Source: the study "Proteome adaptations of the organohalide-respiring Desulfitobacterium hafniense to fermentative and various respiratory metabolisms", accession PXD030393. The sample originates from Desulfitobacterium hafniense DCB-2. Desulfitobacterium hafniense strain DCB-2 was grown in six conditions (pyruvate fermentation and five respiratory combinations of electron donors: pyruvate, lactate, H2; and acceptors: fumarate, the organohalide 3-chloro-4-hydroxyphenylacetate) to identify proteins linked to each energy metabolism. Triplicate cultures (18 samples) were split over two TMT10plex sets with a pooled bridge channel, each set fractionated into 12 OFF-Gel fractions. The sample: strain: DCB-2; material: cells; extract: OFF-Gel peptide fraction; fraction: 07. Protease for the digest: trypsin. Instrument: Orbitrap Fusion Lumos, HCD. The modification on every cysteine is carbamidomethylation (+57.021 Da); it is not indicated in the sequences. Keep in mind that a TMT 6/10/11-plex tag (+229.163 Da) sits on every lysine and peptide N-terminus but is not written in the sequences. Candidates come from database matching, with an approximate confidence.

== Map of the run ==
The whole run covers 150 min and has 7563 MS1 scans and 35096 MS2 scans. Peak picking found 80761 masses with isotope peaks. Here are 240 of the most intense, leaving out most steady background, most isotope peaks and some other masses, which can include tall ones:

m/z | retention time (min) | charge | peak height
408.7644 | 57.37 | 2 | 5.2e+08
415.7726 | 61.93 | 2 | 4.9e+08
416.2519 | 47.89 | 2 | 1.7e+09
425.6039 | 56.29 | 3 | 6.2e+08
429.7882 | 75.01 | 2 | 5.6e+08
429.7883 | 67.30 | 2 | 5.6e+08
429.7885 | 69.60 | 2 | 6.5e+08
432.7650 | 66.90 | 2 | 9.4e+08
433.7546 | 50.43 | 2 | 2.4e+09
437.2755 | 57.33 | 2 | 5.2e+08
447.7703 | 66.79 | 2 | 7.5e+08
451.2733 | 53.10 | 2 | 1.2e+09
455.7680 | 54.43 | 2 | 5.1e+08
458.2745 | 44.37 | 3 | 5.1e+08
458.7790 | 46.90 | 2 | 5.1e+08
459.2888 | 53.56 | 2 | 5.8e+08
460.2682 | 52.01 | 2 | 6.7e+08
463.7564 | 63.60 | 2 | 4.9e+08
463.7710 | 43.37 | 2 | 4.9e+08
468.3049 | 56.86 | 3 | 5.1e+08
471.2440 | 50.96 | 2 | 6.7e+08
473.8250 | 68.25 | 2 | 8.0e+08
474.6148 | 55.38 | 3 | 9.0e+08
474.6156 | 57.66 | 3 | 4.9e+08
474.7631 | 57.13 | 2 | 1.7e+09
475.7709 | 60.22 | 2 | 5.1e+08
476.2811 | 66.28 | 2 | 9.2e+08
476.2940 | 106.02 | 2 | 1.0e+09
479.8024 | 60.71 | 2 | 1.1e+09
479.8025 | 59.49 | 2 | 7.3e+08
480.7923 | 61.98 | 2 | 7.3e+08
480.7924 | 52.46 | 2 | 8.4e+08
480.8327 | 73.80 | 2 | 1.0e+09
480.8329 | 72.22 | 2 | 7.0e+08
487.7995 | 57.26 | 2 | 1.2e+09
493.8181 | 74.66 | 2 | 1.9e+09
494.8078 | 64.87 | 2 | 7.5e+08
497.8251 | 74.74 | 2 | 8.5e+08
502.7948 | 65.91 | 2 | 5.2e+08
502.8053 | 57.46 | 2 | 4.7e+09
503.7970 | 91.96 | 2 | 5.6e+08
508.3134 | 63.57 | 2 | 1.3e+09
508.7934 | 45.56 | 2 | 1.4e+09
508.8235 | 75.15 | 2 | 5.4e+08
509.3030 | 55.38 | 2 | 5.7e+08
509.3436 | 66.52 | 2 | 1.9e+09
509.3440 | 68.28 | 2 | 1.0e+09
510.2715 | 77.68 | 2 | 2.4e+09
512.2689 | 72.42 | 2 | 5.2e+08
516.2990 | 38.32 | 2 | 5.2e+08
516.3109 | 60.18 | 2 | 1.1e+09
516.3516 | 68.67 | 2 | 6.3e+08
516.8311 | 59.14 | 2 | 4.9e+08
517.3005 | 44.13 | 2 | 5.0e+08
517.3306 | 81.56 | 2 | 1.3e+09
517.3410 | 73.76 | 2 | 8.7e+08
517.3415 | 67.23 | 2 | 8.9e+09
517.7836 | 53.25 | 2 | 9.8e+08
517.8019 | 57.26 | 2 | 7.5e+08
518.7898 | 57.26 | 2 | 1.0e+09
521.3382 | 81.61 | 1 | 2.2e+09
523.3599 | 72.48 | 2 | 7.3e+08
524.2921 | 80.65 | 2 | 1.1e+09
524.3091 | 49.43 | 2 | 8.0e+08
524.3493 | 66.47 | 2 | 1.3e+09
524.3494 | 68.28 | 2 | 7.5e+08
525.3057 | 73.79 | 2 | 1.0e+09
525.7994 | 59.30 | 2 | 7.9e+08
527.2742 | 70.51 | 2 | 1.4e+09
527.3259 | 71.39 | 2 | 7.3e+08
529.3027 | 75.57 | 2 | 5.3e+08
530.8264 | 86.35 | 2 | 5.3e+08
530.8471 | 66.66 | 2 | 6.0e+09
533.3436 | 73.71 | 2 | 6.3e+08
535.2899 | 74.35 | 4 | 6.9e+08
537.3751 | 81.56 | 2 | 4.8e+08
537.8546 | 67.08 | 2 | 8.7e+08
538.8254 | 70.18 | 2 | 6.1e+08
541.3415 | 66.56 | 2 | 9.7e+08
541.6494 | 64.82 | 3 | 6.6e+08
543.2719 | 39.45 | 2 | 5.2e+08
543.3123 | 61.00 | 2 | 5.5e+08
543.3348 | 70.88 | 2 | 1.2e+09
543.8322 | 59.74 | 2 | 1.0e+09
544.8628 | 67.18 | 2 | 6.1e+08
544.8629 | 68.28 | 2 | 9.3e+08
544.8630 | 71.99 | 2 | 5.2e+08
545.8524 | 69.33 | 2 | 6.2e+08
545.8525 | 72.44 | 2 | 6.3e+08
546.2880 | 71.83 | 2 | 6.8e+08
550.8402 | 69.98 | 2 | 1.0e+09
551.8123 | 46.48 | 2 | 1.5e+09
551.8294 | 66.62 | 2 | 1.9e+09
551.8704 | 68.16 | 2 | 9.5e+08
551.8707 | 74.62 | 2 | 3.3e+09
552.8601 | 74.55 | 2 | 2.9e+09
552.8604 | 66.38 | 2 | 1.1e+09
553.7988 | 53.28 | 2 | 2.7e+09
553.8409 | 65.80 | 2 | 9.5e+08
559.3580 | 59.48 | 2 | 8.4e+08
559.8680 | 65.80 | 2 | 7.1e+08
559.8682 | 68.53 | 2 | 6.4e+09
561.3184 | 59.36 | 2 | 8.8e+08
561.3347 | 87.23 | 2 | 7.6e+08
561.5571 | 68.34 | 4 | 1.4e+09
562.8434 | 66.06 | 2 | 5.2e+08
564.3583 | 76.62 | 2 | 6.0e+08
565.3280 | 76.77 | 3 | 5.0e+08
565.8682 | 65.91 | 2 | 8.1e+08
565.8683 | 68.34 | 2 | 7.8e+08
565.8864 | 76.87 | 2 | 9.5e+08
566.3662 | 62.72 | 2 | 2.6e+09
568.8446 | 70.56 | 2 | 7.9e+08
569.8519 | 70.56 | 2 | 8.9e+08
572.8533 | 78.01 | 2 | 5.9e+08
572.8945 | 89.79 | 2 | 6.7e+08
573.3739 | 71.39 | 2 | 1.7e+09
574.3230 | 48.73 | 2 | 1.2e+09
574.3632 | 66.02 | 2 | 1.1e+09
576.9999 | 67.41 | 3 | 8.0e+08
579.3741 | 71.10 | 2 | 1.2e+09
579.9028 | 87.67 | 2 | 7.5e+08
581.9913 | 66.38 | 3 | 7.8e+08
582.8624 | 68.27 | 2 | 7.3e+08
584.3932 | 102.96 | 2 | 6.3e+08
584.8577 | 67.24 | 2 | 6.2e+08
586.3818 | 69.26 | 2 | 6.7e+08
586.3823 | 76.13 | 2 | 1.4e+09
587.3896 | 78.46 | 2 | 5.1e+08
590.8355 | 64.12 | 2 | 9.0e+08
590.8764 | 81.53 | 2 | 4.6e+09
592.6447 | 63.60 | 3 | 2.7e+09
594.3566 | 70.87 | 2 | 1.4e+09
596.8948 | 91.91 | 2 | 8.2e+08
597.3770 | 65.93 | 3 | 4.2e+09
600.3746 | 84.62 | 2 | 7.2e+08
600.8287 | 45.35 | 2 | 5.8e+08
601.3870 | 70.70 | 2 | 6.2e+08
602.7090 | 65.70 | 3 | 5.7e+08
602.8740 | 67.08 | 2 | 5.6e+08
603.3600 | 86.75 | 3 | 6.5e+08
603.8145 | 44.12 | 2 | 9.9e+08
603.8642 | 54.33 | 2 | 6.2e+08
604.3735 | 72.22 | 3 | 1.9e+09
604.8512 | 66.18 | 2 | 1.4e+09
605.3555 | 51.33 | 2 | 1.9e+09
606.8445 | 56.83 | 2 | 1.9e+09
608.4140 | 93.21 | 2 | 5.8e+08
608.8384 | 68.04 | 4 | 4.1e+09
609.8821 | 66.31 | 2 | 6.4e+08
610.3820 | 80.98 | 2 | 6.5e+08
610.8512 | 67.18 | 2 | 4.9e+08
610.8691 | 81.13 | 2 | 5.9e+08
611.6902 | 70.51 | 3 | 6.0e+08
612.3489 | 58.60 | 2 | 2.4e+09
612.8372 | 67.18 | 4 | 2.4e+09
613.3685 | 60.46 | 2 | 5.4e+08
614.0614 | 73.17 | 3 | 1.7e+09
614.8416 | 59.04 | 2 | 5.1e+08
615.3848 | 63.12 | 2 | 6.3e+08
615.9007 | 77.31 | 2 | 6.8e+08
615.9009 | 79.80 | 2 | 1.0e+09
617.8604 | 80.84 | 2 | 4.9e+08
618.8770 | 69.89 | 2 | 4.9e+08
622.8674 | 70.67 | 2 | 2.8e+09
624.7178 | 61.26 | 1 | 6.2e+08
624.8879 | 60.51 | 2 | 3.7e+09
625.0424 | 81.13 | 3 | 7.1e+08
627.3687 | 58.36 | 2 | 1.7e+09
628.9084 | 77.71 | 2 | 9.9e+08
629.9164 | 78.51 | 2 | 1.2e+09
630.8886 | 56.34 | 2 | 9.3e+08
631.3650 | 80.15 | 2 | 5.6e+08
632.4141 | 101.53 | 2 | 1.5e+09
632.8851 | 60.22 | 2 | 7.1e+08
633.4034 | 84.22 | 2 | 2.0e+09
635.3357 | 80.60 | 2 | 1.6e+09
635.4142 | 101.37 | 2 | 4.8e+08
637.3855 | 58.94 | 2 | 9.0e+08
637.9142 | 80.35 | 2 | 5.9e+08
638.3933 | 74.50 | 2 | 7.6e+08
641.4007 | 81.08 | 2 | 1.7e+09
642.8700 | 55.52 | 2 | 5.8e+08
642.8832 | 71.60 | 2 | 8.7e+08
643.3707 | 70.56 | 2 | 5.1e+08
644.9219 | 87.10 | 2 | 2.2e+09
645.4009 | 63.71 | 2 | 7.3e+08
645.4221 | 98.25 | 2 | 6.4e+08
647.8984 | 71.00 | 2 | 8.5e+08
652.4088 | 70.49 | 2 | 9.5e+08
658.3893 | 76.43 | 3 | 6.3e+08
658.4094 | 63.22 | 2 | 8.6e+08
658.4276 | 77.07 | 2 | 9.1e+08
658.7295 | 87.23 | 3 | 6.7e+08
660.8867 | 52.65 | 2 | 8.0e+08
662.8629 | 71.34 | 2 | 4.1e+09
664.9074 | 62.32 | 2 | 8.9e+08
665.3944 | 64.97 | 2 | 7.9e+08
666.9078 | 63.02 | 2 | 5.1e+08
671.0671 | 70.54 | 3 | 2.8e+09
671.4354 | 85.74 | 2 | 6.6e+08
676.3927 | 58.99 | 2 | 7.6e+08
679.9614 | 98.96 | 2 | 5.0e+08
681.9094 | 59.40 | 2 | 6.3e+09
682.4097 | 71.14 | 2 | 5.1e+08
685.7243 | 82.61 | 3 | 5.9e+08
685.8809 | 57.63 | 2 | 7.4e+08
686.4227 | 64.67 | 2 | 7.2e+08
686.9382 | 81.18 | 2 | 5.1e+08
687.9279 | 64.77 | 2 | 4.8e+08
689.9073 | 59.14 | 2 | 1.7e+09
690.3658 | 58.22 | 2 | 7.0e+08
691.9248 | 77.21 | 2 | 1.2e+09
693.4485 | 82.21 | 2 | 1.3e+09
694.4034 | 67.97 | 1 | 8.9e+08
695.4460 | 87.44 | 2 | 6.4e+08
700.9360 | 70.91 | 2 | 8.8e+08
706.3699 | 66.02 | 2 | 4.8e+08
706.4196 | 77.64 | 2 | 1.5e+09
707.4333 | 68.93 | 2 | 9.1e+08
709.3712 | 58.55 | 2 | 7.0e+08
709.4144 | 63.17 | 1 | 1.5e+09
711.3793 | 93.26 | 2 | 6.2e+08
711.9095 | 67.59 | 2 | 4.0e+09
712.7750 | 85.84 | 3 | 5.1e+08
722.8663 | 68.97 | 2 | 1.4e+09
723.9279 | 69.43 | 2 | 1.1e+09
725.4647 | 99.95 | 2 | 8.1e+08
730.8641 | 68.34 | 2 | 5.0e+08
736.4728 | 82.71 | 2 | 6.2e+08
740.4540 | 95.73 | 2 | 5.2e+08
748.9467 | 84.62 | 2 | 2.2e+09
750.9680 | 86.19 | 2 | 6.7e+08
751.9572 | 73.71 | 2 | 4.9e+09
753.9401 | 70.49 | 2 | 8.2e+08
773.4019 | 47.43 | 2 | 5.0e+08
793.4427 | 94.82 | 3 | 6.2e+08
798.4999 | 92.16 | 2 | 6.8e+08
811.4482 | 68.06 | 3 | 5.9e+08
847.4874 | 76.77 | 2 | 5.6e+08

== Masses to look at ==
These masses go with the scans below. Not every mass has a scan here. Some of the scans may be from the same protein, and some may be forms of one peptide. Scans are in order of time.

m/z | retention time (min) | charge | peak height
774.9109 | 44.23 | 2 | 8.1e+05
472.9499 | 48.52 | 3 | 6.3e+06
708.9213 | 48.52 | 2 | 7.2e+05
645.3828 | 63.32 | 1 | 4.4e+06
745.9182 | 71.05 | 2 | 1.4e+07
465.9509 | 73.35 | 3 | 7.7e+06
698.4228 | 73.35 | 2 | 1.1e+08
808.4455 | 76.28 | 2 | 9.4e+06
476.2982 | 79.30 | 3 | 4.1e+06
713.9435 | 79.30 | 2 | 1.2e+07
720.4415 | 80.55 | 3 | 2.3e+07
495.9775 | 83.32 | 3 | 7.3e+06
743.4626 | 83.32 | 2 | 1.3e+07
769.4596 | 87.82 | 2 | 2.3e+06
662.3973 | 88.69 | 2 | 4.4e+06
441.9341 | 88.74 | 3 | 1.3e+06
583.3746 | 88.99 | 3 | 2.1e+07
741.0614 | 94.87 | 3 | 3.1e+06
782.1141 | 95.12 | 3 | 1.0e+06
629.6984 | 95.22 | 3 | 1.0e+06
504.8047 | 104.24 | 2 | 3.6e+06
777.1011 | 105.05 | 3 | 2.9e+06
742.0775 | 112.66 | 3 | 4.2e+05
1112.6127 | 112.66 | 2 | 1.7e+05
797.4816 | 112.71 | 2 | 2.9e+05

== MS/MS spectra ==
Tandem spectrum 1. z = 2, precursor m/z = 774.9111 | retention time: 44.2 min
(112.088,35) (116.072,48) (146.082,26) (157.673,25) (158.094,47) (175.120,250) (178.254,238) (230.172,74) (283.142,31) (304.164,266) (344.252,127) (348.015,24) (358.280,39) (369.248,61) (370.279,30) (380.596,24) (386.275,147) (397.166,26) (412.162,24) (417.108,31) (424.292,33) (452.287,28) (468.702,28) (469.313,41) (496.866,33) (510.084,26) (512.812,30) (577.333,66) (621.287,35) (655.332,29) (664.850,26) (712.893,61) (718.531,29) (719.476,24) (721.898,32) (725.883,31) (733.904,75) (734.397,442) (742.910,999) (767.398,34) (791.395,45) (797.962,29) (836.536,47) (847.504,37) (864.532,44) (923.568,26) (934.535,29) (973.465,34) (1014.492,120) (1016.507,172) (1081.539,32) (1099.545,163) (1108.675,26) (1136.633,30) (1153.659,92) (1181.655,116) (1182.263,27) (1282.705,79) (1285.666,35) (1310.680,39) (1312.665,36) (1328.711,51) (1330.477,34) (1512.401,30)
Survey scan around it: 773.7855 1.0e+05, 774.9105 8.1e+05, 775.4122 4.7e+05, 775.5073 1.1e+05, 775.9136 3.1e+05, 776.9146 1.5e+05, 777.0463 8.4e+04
Candidate sequences:
1. RM[Oxidation]PQGISTEER [medium, 80%]
2. other [very low, 20%]
Source protein: Cell divisionFtsK/SpoIIIE (Dhaf_2954, B8FYQ4), if the peptide is right
Ions assigned: immonium R-NH3 (112.088), y1-NH3 (158.094), y1 (175.120), intact tag (230.172), y2 (304.164), a1 (358.280), b1 (386.275), b2-CH4SO (469.313), y5 (621.287), precursor-CH4SO^2+ (742.910), y7 (791.395), b6-CH4SO (864.532), y9 (1016.507), y10-CH4SO (1099.545), b9-CH4SO (1181.655)

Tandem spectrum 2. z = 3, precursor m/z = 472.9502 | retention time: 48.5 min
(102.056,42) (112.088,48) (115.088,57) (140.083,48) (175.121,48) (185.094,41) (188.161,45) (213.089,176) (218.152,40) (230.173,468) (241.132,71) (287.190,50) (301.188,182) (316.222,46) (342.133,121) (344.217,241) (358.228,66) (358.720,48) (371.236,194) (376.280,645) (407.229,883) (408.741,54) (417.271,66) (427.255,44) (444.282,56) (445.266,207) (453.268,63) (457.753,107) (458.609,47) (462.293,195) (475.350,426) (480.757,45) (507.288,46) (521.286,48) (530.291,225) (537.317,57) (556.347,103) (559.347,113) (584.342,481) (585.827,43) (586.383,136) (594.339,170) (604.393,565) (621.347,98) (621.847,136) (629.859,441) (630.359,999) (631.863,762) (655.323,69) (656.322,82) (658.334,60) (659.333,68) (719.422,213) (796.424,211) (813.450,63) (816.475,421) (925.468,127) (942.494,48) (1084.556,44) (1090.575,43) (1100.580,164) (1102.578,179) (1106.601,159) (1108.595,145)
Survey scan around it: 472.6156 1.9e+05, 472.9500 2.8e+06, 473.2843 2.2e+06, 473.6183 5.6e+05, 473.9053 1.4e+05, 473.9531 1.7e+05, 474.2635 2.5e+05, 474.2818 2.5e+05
Candidate sequences:
1. NTRPDEVK [high, 99%]
Source protein: Cell divisionFtsK/SpoIIIE (Dhaf_2954, B8FYQ4)
Ions assigned: immonium E (102.056), immonium R-NH3 (112.088), internal PD-CO (185.094), internal PD (213.089), intact tag (230.173), b3^2+ (301.188), a1 (316.222), internal PDE (342.133), b1 (344.217), y1 (376.280), b5^2+ (407.229), y5^2+ (408.741), a2 (417.271), b2-H2O (427.255), b2 (445.266), y2 (475.350), b7^2+ (521.286), y7^2+ (537.317), b3-NH3 (584.342), y3-H2O (586.383), y3 (604.393), y4 (719.422), b5-NH3 (796.424), b5 (813.450), y5 (816.475), b6-NH3 (925.468), b6 (942.494)

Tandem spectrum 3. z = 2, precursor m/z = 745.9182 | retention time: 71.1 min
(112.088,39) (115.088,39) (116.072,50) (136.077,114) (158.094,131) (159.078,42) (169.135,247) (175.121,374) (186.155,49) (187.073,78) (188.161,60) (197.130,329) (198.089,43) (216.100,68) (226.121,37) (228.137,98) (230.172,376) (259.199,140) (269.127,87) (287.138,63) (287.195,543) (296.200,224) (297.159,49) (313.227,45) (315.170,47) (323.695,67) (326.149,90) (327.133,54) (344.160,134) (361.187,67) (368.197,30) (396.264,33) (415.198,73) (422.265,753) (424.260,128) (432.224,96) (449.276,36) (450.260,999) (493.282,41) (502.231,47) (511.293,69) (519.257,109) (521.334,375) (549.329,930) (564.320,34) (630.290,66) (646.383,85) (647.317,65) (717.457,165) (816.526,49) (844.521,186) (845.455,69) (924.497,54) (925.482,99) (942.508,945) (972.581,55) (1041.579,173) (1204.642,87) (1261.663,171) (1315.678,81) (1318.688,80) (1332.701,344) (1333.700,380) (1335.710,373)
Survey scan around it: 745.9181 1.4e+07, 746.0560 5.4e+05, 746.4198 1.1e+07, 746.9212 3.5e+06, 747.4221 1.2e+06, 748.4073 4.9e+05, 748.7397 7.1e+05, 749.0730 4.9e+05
Candidate sequences:
1. GYVPVVQSAGER [high, 99%]
Source protein: Extracellular solute-binding protein family 1 (Dhaf_2627, B8FVE4)
Ions assigned: immonium R-NH3 (112.088), immonium Y (136.077), y1-NH3 (158.094), internal SA (159.078), internal VP-CO (169.135), y1 (175.121), internal GE (187.073), internal VP (197.130), internal QS-H2O (198.089), internal QS (216.100), internal VQ (228.137), intact tag (230.172), a1 (259.199), y2-NH3 (287.138), b1 (287.195), internal VPV (296.200), internal VQS-H2O (297.159), internal VQS (315.170), y3-NH3 (344.160), y3 (361.187), y4-NH3 (415.198), a2 (422.265), internal PVVQ (424.260), y4 (432.224), b2 (450.260), y5-NH3 (502.231), internal PVVQS (511.293), y5 (519.257), a3 (521.334), b3 (549.329), y6-NH3 (630.290), b4 (646.383), y6 (647.317), a6 (816.526), b6 (844.521), y8 (845.455), y9-H2O (924.497), y9-NH3 (925.482), y9 (942.508), b7 (972.581), y10 (1041.579), y11 (1204.642)

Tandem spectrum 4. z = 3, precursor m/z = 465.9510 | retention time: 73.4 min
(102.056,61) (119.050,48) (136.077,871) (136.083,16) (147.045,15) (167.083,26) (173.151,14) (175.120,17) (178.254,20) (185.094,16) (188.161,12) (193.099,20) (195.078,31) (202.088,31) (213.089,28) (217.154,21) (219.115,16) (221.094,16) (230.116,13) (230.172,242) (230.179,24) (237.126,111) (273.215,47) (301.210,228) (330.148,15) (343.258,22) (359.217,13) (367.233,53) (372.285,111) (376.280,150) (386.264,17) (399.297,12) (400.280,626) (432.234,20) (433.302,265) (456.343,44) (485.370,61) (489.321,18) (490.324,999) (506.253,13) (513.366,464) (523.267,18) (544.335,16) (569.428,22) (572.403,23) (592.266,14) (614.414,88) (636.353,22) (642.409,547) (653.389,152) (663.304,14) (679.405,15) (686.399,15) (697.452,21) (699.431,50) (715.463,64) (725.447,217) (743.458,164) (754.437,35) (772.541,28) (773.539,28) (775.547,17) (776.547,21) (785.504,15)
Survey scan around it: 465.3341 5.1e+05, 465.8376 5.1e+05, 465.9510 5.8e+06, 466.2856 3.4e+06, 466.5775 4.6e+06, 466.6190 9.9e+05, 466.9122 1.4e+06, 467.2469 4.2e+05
Candidate sequences:
1. AVIETYGGK [high, 99%]
Source protein: tryptophan synthase (Dhaf_0861, B8FX38)
Ions assigned: immonium E (102.056), immonium Y (136.077), internal YG-CO (193.099), y2^2+ (217.154), internal YG (221.094), intact tag (230.172), a1 (273.215), b1 (301.210), a2 (372.285), y1 (376.280), b2 (400.280), y2 (433.302), a3 (485.370), y3 (490.324), b3 (513.366), a4 (614.414), b4 (642.409), y4 (653.389), a5 (715.463), b5-H2O (725.447), b5 (743.458), y5 (754.437)

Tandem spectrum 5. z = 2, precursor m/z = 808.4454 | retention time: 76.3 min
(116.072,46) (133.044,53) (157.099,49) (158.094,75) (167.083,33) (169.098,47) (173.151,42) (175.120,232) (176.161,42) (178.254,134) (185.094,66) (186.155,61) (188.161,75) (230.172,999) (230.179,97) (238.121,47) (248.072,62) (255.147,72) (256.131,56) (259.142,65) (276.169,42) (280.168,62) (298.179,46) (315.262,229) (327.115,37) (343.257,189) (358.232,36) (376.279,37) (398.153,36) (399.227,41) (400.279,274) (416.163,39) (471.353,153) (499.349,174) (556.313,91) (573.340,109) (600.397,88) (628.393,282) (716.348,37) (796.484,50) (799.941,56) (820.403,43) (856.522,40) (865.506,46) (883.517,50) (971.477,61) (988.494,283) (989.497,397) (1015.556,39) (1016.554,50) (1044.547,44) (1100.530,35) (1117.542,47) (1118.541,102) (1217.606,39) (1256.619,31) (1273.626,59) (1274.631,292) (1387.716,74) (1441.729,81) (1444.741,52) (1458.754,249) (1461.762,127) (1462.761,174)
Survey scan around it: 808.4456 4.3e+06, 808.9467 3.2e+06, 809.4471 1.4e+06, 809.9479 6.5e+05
Candidate sequences:
1. IGVEPASCPSLTR [high, 99%]
Source protein: tryptophan synthase (Dhaf_0861, B8FX38)
Ions assigned: immonium C(cam) (133.044), y1-NH3 (158.094), y1 (175.120), intact tag (230.172), internal PAS-H2O (238.121), internal PAS (256.131), y2-NH3 (259.142), y2 (276.169), internal PSL-H2O (280.168), internal PSL (298.179), a1 (315.262), b1 (343.257), internal PSLT (399.227), b2 (400.279), internal PASC (416.163), a3 (471.353), b3 (499.349), y5-NH3 (556.313), y5 (573.340), a4 (600.397), b4 (628.393), y6-NH3 (716.348), b6 (796.484), y7 (820.403), b7-H2O (865.506), b7 (883.517), y9-NH3 (971.477), y9 (988.494), y10 (1117.542), y12 (1273.626)

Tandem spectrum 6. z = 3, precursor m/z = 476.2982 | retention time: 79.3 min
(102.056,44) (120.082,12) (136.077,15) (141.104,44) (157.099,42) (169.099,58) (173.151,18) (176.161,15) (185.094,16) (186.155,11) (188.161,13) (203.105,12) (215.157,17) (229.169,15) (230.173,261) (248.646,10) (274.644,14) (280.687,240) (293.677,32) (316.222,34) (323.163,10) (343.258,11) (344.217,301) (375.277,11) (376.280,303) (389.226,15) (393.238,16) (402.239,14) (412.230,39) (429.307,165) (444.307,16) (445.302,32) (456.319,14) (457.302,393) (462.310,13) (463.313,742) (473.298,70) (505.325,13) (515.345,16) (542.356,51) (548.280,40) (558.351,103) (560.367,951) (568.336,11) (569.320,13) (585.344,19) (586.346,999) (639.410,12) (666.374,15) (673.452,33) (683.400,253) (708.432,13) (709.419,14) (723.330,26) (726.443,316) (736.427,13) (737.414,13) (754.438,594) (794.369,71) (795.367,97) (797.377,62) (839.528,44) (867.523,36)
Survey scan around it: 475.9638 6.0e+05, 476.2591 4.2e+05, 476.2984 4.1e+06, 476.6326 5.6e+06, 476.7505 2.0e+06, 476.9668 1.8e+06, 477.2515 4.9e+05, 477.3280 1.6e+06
Candidate sequences:
1. NIEPALPSK [high, 99%]
Source protein: Cell divisionFtsK/SpoIIIE (Dhaf_2954, B8FYQ4)
Ions assigned: immonium E (102.056), internal PA-CO (141.104), internal PS-CO (157.099), internal PA (169.099), internal PS (185.094), intact tag (230.173), y3^2+ (280.687), a1 (316.222), b1 (344.217), y1 (376.280), a2 (429.307), y2-H2O (445.302), b2 (457.302), y2 (463.313), y3-H2O (542.356), a3 (558.351), y3 (560.367), b3-H2O (568.336), b3-NH3 (569.320), b3 (586.346), b4-NH3 (666.374), y4 (673.452), b4 (683.400), a5 (726.443), b5-H2O (736.427), b5-NH3 (737.414), b5 (754.438), a6 (839.528), b6 (867.523)

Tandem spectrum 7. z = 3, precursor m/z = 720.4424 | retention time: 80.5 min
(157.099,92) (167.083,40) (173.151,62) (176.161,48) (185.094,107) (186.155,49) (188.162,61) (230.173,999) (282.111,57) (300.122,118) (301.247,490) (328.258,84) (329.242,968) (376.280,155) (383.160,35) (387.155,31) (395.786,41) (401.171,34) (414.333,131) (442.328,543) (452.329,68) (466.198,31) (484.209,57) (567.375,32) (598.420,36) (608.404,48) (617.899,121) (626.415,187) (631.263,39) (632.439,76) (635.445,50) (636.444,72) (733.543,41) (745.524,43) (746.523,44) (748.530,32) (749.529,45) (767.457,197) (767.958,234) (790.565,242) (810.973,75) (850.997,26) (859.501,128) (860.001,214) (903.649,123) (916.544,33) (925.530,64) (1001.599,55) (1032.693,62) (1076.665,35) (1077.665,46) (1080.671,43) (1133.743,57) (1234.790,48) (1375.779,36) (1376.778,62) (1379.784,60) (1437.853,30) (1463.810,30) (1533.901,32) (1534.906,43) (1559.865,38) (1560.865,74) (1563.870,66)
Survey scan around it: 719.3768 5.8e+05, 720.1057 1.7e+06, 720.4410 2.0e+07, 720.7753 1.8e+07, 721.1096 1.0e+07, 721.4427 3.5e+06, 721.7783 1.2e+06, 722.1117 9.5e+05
Candidate sequences:
1. VIPSPSDTTEIGKK [high, 99%]
Source protein: tryptophan synthase (Dhaf_0861, B8FX38)
Ions assigned: internal PS-CO (157.099), internal PS-H2O (167.083), internal PS (185.094), intact tag (230.173), internal PSD-H2O (282.111), internal PSD (300.122), a1 (301.247), b1 (329.242), y1 (376.280), internal SPSD (387.155), y3^2+ (395.786), internal PSDT (401.171), a2 (414.333), b2 (442.328), y4^2+ (452.329), internal PSPSD (484.209), y6^2+ (567.375), a4 (598.420), b4-H2O (608.404), y7^2+ (617.899), b4 (626.415), internal PSDTTE (631.263), y2 (733.543), y10^2+ (767.457), y10^2+ iso1 (767.958), y3 (790.565), y11^2+ (810.973), y12^2+ (859.501), y12^2+ iso1 (860.001), y4 (903.649), b7 (925.530), y5 (1032.693), y6 (1133.743), y7 (1234.790), y10 (1533.901), y10 iso1 (1534.906)

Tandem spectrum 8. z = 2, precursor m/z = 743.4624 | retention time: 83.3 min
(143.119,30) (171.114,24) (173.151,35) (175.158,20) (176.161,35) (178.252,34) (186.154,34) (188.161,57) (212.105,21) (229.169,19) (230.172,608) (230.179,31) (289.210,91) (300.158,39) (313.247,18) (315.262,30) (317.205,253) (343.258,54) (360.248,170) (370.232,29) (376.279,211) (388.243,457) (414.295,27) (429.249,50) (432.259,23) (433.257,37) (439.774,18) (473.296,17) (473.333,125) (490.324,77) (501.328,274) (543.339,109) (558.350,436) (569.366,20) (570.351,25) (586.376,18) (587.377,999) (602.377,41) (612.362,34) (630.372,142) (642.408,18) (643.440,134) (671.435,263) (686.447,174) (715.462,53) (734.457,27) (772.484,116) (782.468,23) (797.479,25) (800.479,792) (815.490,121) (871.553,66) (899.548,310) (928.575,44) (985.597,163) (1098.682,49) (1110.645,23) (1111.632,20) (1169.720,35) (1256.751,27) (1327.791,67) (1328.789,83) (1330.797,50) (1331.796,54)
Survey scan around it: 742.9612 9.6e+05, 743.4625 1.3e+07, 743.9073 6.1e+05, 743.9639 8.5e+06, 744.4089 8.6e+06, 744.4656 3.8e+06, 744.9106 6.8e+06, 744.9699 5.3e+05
Candidate sequences:
1. SAIGIEVPNK [high, 99%]
Source protein: Cell divisionFtsK/SpoIIIE (Dhaf_2954, B8FYQ4)
Ions assigned: internal IG-CO (143.119), internal IG (171.114), internal PN (212.105), intact tag (230.172), a1 (289.210), internal GIE (300.158), b1 (317.205), a2 (360.248), b2-H2O (370.232), y1 (376.279), b2 (388.243), y2-NH3 (473.296), a3 (473.333), y2 (490.324), b3 (501.328), b4 (558.350), y3-H2O (569.366), y3-NH3 (570.351), y3 (587.377), a5 (643.440), b5 (671.435), y4 (686.447), precursor-H2O^2+ (734.457), a6 (772.484), b6-H2O (782.468), y5-H2O (797.479), b6 (800.479), y5 (815.490), a7 (871.553), b7 (899.548), y6 (928.575), y7 (985.597), y8 (1098.682), b9 (1110.645), y9 (1169.720)

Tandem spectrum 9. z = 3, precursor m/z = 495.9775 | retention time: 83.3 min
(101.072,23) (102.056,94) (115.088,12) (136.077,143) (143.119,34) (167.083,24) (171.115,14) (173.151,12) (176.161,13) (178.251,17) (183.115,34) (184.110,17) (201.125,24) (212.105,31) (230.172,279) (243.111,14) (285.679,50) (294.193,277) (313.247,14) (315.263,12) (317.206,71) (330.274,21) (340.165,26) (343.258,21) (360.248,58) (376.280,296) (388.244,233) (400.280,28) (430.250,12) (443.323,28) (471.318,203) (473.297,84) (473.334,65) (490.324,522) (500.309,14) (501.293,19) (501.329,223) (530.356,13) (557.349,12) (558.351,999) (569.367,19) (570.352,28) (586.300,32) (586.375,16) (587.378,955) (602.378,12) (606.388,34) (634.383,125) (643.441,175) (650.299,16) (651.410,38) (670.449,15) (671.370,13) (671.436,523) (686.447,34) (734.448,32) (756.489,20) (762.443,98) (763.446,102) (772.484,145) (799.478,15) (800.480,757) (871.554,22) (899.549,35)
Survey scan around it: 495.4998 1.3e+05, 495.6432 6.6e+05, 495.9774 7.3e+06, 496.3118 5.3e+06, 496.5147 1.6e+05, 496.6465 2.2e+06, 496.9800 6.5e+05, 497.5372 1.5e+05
Same neutral mass as scan 8, in a different charge state and at about the same time. Shared peaks include scan 8's b4, b5, b6, b7, y1, y2, y3 and y4.
Candidate sequences:
1. SAIGIEVPNK [high, 99%]
Source protein: Cell divisionFtsK/SpoIIIE (Dhaf_2954, B8FYQ4)
Ions assigned: immonium E (102.056), internal IG-CO (143.119), internal IG (171.115), internal PN-CO (184.110), internal PN (212.105), intact tag (230.172), y3-NH3^2+ (285.679), y3^2+ (294.193), b1 (317.206), a2 (360.248), y1 (376.280), b2 (388.244), y2-NH3 (473.297), a3 (473.334), y2 (490.324), b3 (501.329), a4 (530.356), b4 (558.351), y3-H2O (569.367), y3-NH3 (570.352), y3 (587.378), a5 (643.441), b5 (671.436), y4 (686.447), a6 (772.484), b6 (800.480), a7 (871.554), b7 (899.549)

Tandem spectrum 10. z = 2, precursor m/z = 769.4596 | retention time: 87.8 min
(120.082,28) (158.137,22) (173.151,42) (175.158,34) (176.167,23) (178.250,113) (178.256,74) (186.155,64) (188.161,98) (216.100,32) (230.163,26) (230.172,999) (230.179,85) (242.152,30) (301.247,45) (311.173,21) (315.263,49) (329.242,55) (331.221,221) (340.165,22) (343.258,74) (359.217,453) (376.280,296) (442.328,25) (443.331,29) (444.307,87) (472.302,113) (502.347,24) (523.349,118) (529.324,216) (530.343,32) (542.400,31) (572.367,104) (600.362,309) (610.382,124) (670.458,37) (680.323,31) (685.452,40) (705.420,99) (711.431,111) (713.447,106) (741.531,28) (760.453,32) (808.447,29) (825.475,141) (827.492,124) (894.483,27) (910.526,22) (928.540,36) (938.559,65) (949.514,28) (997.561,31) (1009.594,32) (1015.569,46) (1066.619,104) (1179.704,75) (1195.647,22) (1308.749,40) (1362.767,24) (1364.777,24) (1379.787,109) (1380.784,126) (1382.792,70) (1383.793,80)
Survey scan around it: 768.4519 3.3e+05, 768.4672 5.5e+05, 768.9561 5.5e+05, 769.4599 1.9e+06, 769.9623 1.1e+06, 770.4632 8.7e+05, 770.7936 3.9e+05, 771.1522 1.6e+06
Candidate sequences:
1. EIGALNTSFK [high, 99%]
Source protein: Serine-type D-Ala-D-Ala carboxypeptidase (Dhaf_1647, B8FPG8)
Ions assigned: immonium F (120.082), internal NT (216.100), intact tag (230.172), internal IGA (242.152), a1 (331.221), b1 (359.217), y1 (376.280), a2 (444.307), b2 (472.302), y2 (523.349), b3 (529.324), a4 (572.367), b4 (600.362), y3 (610.382), a5 (685.452), y4 (711.431), b5 (713.447), precursor-H2O^2+ (760.453), y5-NH3 (808.447), y5 (825.475), b6 (827.492), b7-H2O (910.526), b7 (928.540), y6 (938.559), b8-H2O (997.561), y7 (1009.594), b8 (1015.569), y8 (1066.619), y9 (1179.704)

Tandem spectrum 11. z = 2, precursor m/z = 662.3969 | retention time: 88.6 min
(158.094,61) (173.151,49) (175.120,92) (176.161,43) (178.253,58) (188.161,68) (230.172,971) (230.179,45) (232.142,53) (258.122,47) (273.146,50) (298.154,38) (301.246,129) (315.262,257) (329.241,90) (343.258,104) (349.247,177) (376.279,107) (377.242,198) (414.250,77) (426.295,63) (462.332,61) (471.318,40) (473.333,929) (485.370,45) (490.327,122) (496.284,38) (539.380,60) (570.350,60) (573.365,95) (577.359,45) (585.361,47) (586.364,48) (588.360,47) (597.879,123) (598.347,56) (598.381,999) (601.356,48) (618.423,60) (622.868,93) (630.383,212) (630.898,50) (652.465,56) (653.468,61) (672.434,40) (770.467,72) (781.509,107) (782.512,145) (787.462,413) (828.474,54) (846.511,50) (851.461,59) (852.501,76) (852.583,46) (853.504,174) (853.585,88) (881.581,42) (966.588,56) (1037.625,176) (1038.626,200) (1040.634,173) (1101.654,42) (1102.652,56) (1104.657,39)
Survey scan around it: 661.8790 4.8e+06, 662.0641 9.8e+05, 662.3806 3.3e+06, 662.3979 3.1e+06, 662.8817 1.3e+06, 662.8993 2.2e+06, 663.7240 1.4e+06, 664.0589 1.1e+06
Candidate sequences:
1. FLM[Oxidation]VDPK [high, 99%]
Source protein: Cell divisionFtsK/SpoIIIE (Dhaf_2954, B8FYQ4)
Ions assigned: intact tag (230.172), a1 (349.247), y1 (376.279), b1 (377.242), a2 (462.332), y2 (473.333), b2 (490.327), y3-H2O (570.350), b3-CH4SO (573.365), y3 (588.360), b4-CH4SO (672.434), y5-CH4SO (770.467), b5-CH4SO (787.462), b5 (851.461)

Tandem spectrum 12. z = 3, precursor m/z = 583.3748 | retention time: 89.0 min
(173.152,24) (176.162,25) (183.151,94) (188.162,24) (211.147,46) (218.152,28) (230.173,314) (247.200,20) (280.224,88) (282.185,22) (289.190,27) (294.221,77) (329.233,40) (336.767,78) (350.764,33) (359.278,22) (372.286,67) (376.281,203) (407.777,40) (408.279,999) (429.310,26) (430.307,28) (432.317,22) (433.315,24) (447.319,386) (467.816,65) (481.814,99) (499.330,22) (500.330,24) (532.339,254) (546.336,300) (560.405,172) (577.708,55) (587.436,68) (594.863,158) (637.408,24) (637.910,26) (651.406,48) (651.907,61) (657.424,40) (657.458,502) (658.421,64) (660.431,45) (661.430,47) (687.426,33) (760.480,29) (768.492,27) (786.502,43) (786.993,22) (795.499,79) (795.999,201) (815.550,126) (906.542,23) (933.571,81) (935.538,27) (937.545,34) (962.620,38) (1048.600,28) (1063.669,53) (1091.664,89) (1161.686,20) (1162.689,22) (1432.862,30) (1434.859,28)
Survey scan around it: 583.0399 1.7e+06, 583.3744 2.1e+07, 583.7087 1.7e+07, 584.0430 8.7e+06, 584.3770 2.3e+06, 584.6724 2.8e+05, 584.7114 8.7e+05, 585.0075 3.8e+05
Candidate sequences:
1. KIDFEPLAK [high, 99%]
Source protein: Cell divisionFtsK/SpoIIIE (Dhaf_2954, B8FYQ4)
Ions assigned: internal PL-CO (183.151), internal PL (211.147), intact tag (230.173), internal PLA (282.185), b1^2+ (294.221), y4^2+ (329.233), b2^2+ (350.764), y1 (376.281), b3^2+ (408.279), y2-H2O (429.310), y2 (447.319), b4^2+ (481.814), b5^2+ (546.336), y3 (560.405), b1 (587.436), b6^2+ (594.863), b7^2+ (651.406), b7^2+ iso1 (651.907), y4 (657.458), y5-H2O (768.492), y5 (786.502), b3 (815.550), y6 (933.571), b4 (962.620), y7 (1048.600), a5 (1063.669), b5 (1091.664), y8 (1161.686), y8 iso1 (1162.689)

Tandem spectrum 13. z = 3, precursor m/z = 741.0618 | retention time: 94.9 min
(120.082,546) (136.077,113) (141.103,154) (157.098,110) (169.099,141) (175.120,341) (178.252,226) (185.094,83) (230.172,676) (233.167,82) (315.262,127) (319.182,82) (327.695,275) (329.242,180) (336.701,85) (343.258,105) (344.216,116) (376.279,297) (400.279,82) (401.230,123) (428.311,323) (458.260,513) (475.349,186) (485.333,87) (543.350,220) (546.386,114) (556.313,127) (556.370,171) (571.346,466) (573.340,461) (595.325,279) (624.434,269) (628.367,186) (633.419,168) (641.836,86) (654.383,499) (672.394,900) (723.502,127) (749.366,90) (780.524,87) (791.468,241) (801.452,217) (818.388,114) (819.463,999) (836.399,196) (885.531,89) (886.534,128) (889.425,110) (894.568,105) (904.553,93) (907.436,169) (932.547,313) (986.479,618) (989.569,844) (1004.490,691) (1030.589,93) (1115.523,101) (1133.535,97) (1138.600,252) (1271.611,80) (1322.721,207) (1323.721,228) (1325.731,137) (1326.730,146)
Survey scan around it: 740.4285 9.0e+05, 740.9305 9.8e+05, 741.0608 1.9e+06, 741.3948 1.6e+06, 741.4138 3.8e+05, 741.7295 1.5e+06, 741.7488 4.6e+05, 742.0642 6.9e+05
Candidate sequences: unidentified

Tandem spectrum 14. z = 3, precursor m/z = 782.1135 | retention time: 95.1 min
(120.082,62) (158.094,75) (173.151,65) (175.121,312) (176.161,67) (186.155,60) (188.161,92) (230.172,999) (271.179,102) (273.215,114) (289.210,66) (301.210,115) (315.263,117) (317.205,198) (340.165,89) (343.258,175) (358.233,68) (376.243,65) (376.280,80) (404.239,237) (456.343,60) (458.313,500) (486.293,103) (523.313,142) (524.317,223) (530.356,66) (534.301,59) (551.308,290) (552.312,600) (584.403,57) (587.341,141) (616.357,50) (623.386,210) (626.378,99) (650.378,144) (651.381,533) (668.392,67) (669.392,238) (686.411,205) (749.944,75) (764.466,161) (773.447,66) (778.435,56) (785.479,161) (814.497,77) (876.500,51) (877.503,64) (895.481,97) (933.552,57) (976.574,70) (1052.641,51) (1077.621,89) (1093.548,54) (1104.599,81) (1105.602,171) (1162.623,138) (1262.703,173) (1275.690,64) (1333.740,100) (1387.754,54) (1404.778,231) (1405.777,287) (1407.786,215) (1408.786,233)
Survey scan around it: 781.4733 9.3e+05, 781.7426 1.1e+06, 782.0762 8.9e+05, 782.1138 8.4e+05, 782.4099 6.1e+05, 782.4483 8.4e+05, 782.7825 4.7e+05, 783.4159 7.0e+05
Candidate sequences:
1. ILQTEVRPPWGPDYSK [fairly high, 90%]
Source protein: Extracellular solute-binding protein family 1 (Dhaf_2627, B8FVE4)
Ions assigned: intact tag (230.172), a1 (315.263), b1 (343.258), y1 (376.280), b2 (456.343), b3 (584.403), b9-H2O^2+ (623.386), y3 (626.378), b5 (814.497), y6 (895.481), b7-NH3 (1052.641)

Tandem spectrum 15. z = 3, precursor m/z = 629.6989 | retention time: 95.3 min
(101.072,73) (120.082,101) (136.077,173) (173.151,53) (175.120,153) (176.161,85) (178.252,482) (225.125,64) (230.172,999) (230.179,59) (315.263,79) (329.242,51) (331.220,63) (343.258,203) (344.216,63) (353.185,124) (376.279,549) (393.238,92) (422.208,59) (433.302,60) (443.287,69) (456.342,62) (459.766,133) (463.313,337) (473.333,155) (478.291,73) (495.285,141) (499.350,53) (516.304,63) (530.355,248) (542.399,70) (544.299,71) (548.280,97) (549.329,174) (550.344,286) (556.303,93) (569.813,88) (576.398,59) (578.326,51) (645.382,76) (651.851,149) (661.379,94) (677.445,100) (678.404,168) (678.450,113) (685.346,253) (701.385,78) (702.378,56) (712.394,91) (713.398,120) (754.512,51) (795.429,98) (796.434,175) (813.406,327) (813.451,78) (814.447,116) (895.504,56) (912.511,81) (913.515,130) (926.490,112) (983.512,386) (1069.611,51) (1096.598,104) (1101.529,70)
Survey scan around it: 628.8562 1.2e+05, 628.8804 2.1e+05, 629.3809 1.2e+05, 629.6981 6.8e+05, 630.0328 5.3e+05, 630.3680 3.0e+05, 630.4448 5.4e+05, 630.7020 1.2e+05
Candidate sequences:
1. YYEQLGLLQSSK [high, 99%]
Source protein: Transcriptional regulator, MerR family (Dhaf_0114, B8FZA0)
Ions assigned: immonium Q (101.072), immonium Y (136.077), intact tag (230.172), y1 (376.279), b1 (393.238), y2 (463.313), y3 (550.344), b2 (556.303), y4-NH3 (661.379), y4 (678.404), b3 (685.346), b4 (813.406), b5 (926.490), b6 (983.512), b7 (1096.598)

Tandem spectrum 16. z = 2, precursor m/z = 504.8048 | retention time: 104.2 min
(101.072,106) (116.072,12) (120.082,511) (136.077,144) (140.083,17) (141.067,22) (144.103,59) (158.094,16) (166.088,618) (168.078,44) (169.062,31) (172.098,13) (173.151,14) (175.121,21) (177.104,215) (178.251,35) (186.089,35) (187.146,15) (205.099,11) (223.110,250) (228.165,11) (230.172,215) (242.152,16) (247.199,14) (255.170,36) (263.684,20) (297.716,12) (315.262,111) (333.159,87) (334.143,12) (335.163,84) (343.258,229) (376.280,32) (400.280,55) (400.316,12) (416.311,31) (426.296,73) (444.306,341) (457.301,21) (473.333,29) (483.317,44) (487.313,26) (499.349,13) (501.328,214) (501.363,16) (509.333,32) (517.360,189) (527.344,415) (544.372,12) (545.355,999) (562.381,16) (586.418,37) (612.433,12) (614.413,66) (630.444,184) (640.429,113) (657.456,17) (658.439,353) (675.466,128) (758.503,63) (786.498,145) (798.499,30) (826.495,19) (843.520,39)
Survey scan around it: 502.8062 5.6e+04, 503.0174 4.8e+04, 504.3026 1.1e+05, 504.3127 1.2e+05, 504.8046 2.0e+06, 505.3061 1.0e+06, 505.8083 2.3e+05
Candidate sequences:
1. LTTLQGF [high, 99%]
Source protein: Cell divisionFtsK/SpoIIIE (Dhaf_2954, B8FYQ4)
Ions assigned: immonium Q (101.072), immonium F (120.082), internal QG-CO (158.094), y1 (166.088), internal QG (186.089), y2-H2O (205.099), y2 (223.110), intact tag (230.172), internal LQ (242.152), a1 (315.262), y3-H2O (333.159), y3-NH3 (334.143), b1 (343.258), a2 (416.311), b2-H2O (426.296), b2 (444.306), a3 (517.360), b3-H2O (527.344), b3 (545.355), a4 (630.444), b4-H2O (640.429), b4 (658.439), a5 (758.503), b5 (786.498), b6-NH3 (826.495), b6 (843.520)

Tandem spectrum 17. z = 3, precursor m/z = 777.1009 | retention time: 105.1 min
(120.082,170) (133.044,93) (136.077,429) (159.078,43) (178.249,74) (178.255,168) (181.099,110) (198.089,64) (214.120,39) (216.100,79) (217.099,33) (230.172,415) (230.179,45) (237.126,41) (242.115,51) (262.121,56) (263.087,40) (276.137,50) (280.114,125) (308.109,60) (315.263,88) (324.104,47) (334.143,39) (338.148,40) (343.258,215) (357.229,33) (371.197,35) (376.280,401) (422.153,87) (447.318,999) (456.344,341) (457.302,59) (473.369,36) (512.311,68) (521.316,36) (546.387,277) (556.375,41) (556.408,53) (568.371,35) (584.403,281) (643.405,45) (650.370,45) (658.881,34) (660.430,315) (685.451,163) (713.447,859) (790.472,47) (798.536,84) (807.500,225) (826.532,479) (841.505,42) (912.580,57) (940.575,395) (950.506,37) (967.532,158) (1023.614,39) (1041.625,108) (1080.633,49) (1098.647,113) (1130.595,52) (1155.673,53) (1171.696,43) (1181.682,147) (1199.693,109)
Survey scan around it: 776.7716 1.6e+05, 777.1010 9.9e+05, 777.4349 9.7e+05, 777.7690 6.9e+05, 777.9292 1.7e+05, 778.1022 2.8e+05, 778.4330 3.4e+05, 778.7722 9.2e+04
Candidate sequences:
1. LIQEINTGTYCFNVAK [high, 99%]
Source protein: Bifunctional protein GlmU (glmU, B8FY55)
Ions assigned: immonium F (120.082), immonium C(cam) (133.044), immonium Y (136.077), internal TG (159.078), internal NT-H2O (198.089), internal NV (214.120), internal NT (216.100), intact tag (230.172), internal FN (262.121), internal CF-CO (280.114), internal CF (308.109), a1 (315.263), internal YC (324.104), b1 (343.258), internal IQE (371.197), y1 (376.280), internal CFN (422.153), y2 (447.318), b2 (456.344), y3 (546.387), a3 (556.408), b3 (584.403), y4-NH3 (643.405), y4 (660.430), a4 (685.451), b4 (713.447), y5-NH3 (790.472), a5 (798.536), y5 (807.500), b5 (826.532), a6 (912.580), b6 (940.575), y6-NH3 (950.506), y6 (967.532), b7-H2O (1023.614), b7 (1041.625), b8-H2O (1080.633), b8 (1098.647), y7 (1130.595), a9 (1171.696), b9-H2O (1181.682), b9 (1199.693)

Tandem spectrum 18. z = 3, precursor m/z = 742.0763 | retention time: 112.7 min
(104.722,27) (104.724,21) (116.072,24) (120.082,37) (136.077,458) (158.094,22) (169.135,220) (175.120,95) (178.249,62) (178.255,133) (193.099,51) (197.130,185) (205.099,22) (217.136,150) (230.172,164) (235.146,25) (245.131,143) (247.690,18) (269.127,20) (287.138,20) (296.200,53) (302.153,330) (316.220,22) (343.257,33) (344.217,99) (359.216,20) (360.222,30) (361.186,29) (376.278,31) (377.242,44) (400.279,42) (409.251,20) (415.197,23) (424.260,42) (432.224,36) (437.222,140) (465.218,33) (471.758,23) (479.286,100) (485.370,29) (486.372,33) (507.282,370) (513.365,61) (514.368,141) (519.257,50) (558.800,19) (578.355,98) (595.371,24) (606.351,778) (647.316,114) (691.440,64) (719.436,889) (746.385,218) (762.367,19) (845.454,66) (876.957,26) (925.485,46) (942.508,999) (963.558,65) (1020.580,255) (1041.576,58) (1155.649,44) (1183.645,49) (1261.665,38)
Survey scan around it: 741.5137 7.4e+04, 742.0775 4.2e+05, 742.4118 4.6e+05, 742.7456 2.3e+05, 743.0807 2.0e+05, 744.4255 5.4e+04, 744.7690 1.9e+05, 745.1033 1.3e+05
Against scan 3, the neutral mass is about 733.39 Da heavier. The peaks in common include that scan's y1, y3, y4, y5, y6, y8, y9 and y10. Moved by the same mass: that scan's b1 to 1020.580 (b7 here), b2 to 1183.645 (b8 here).
Candidate sequences:
1. NYVIPFGYVPVVQSAGER [high, 99%]
Source protein: Extracellular solute-binding protein family 1 (Dhaf_2627, B8FVE4)
Ions assigned: immonium F (120.082), immonium Y (136.077), y1-NH3 (158.094), internal VP-CO (169.135), y1 (175.120), internal VP (197.130), internal FG (205.099), internal PF-CO (217.136), intact tag (230.172), internal PF (245.131), y2-NH3 (287.138), internal VPV (296.200), internal PFG (302.153), a1 (316.220), b1 (344.217), y3 (361.186), y4-NH3 (415.197), internal PVVQ (424.260), y4 (432.224), internal PFGY (465.218), y9^2+ (471.758), a2 (479.286), b2 (507.282), y5 (519.257), a3 (578.355), b3 (606.351), y6 (647.316), a4 (691.440), b4 (719.436), y7 (746.385), y8 (845.454), y9-NH3 (925.485), y9 (942.508), b6 (963.558), b7 (1020.580), y10 (1041.576), a8 (1155.649), b8 (1183.645), y12 (1261.665)

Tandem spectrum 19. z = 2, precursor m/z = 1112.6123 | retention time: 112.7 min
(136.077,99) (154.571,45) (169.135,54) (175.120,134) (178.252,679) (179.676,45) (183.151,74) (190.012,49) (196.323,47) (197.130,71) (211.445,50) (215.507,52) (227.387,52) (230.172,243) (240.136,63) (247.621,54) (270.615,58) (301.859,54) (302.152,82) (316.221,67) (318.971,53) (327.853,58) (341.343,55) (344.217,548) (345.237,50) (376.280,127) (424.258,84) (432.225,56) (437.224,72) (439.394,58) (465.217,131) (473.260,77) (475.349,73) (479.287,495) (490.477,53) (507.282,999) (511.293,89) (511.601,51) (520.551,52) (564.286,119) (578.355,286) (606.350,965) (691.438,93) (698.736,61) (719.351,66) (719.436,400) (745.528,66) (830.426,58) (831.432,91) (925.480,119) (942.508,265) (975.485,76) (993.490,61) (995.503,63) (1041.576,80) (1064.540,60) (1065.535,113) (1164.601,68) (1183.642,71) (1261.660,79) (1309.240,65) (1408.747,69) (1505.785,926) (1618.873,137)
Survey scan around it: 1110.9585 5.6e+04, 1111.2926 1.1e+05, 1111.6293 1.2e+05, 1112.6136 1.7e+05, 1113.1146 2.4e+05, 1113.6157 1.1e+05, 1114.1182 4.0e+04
Same neutral mass as scan 18, at another charge and at about the same time. The peaks in common include scan 18's b3, b4, b8, y1, y4, y9, y10 and y12.
Candidate sequences:
1. NYVIPFGYVPVVQSAGER [high, 99%]
Source protein: Extracellular solute-binding protein family 1 (Dhaf_2627, B8FVE4)
Ions assigned: immonium Y (136.077), internal VP-CO (169.135), y1 (175.120), internal VP (197.130), intact tag (230.172), internal PFG (302.152), a1 (316.221), b1 (344.217), internal PVVQ (424.258), y4 (432.225), internal PFGY (465.217), a2 (479.287), b2 (507.282), internal PVVQS (511.293), internal PFGYV (564.286), a3 (578.355), b3 (606.350), a4 (691.438), b4 (719.436), y9-NH3 (925.480), y9 (942.508), y10 (1041.576), b8 (1183.642), y12 (1261.660), y13 (1408.747), y14 (1505.785), y15 (1618.873)

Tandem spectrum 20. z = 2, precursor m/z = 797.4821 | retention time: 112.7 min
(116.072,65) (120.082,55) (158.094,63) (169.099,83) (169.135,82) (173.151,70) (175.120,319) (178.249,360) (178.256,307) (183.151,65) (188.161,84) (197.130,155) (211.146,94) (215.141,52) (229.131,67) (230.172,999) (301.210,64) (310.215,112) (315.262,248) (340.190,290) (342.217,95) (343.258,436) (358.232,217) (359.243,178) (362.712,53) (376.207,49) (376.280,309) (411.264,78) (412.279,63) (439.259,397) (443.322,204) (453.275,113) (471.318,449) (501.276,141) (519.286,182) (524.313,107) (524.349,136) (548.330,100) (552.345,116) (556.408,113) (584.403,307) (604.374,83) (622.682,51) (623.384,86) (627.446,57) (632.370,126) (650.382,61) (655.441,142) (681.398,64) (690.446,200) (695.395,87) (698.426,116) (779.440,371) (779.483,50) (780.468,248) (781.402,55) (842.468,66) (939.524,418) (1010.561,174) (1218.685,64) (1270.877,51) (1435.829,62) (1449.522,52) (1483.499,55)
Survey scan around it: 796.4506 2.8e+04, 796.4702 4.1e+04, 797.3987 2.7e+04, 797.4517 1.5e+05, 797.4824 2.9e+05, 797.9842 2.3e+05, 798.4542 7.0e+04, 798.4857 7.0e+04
Candidate sequences:
1. AGLIAPFFGDK [high, 99%]
Source protein: tryptophan synthase (Dhaf_0861, B8FX38)
Ions assigned: immonium F (120.082), intact tag (230.172), b1 (301.210), b2 (358.232), y1 (376.280), a3 (443.322), b3 (471.318), y3 (548.330), a4 (556.408), b4 (584.403), a5 (627.446), b5 (655.441), y4 (695.395), y5 (842.468), y6 (939.524), y7 (1010.561), b10 (1218.685)

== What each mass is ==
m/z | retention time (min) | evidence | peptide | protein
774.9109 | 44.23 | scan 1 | RM[Oxidation]PQGISTEER (uncertain) | Cell divisionFtsK/SpoIIIE (B8FYQ4), if the peptide is right
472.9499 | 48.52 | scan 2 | NTRPDEVK | Cell divisionFtsK/SpoIIIE (B8FYQ4)
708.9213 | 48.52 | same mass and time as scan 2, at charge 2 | NTRPDEVK | Cell divisionFtsK/SpoIIIE (B8FYQ4)
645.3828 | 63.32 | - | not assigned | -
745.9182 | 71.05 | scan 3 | GYVPVVQSAGER | Extracellular solute-binding protein family 1 (B8FVE4)
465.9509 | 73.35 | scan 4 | AVIETYGGK | tryptophan synthase (B8FX38)
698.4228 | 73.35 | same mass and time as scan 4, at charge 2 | AVIETYGGK | tryptophan synthase (B8FX38)
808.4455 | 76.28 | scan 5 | IGVEPASCPSLTR | tryptophan synthase (B8FX38)
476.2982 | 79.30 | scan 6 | NIEPALPSK | Cell divisionFtsK/SpoIIIE (B8FYQ4)
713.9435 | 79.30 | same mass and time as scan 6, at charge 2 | NIEPALPSK | Cell divisionFtsK/SpoIIIE (B8FYQ4)
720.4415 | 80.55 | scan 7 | VIPSPSDTTEIGKK | tryptophan synthase (B8FX38)
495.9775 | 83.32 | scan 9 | SAIGIEVPNK | Cell divisionFtsK/SpoIIIE (B8FYQ4)
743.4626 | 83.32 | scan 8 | SAIGIEVPNK | Cell divisionFtsK/SpoIIIE (B8FYQ4)
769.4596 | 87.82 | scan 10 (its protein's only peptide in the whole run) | EIGALNTSFK | Serine-type D-Ala-D-Ala carboxypeptidase (B8FPG8) (rests on one peptide)
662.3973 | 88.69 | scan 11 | FLM[Oxidation]VDPK | Cell divisionFtsK/SpoIIIE (B8FYQ4)
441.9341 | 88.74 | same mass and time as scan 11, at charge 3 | FLM[Oxidation]VDPK | Cell divisionFtsK/SpoIIIE (B8FYQ4)
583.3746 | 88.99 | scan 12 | KIDFEPLAK | Cell divisionFtsK/SpoIIIE (B8FYQ4)
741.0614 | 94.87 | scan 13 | not assigned | -
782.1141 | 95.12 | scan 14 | ILQTEVRPPWGPDYSK | Extracellular solute-binding protein family 1 (B8FVE4)
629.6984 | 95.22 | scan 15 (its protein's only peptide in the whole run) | YYEQLGLLQSSK | Transcriptional regulator, MerR family (B8FZA0) (rests on one peptide)
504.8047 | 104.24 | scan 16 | LTTLQGF | Cell divisionFtsK/SpoIIIE (B8FYQ4)
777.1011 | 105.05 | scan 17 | LIQEINTGTYCFNVAK | glmU
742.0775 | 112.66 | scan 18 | NYVIPFGYVPVVQSAGER | Extracellular solute-binding protein family 1 (B8FVE4)
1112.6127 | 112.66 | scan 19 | NYVIPFGYVPVVQSAGER | Extracellular solute-binding protein family 1 (B8FVE4)
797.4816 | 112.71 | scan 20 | AGLIAPFFGDK | tryptophan synthase (B8FX38)

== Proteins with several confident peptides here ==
- Scans 2, 6, 8, 9, 11, 12 and 16: 6 peptides of Cell divisionFtsK/SpoIIIE (Dhaf_2954, B8FYQ4). These scans cover residues 172-178, 195-203, 300-308, 486-495 and 565-579 of its 874 residues. Scan 1 may belong here too.
- Scans 3, 14, 18 and 19: 3 peptides of Extracellular solute-binding protein family 1 (Dhaf_2627, B8FVE4). These scans cover residues 351-368 and 385-400 of its 434 residues.
- Scans 4, 5, 7 and 20: 4 peptides of tryptophan synthase (Dhaf_0861, B8FX38). These scans cover residues 175-197, 273-283 and 293-305 of its 455 residues.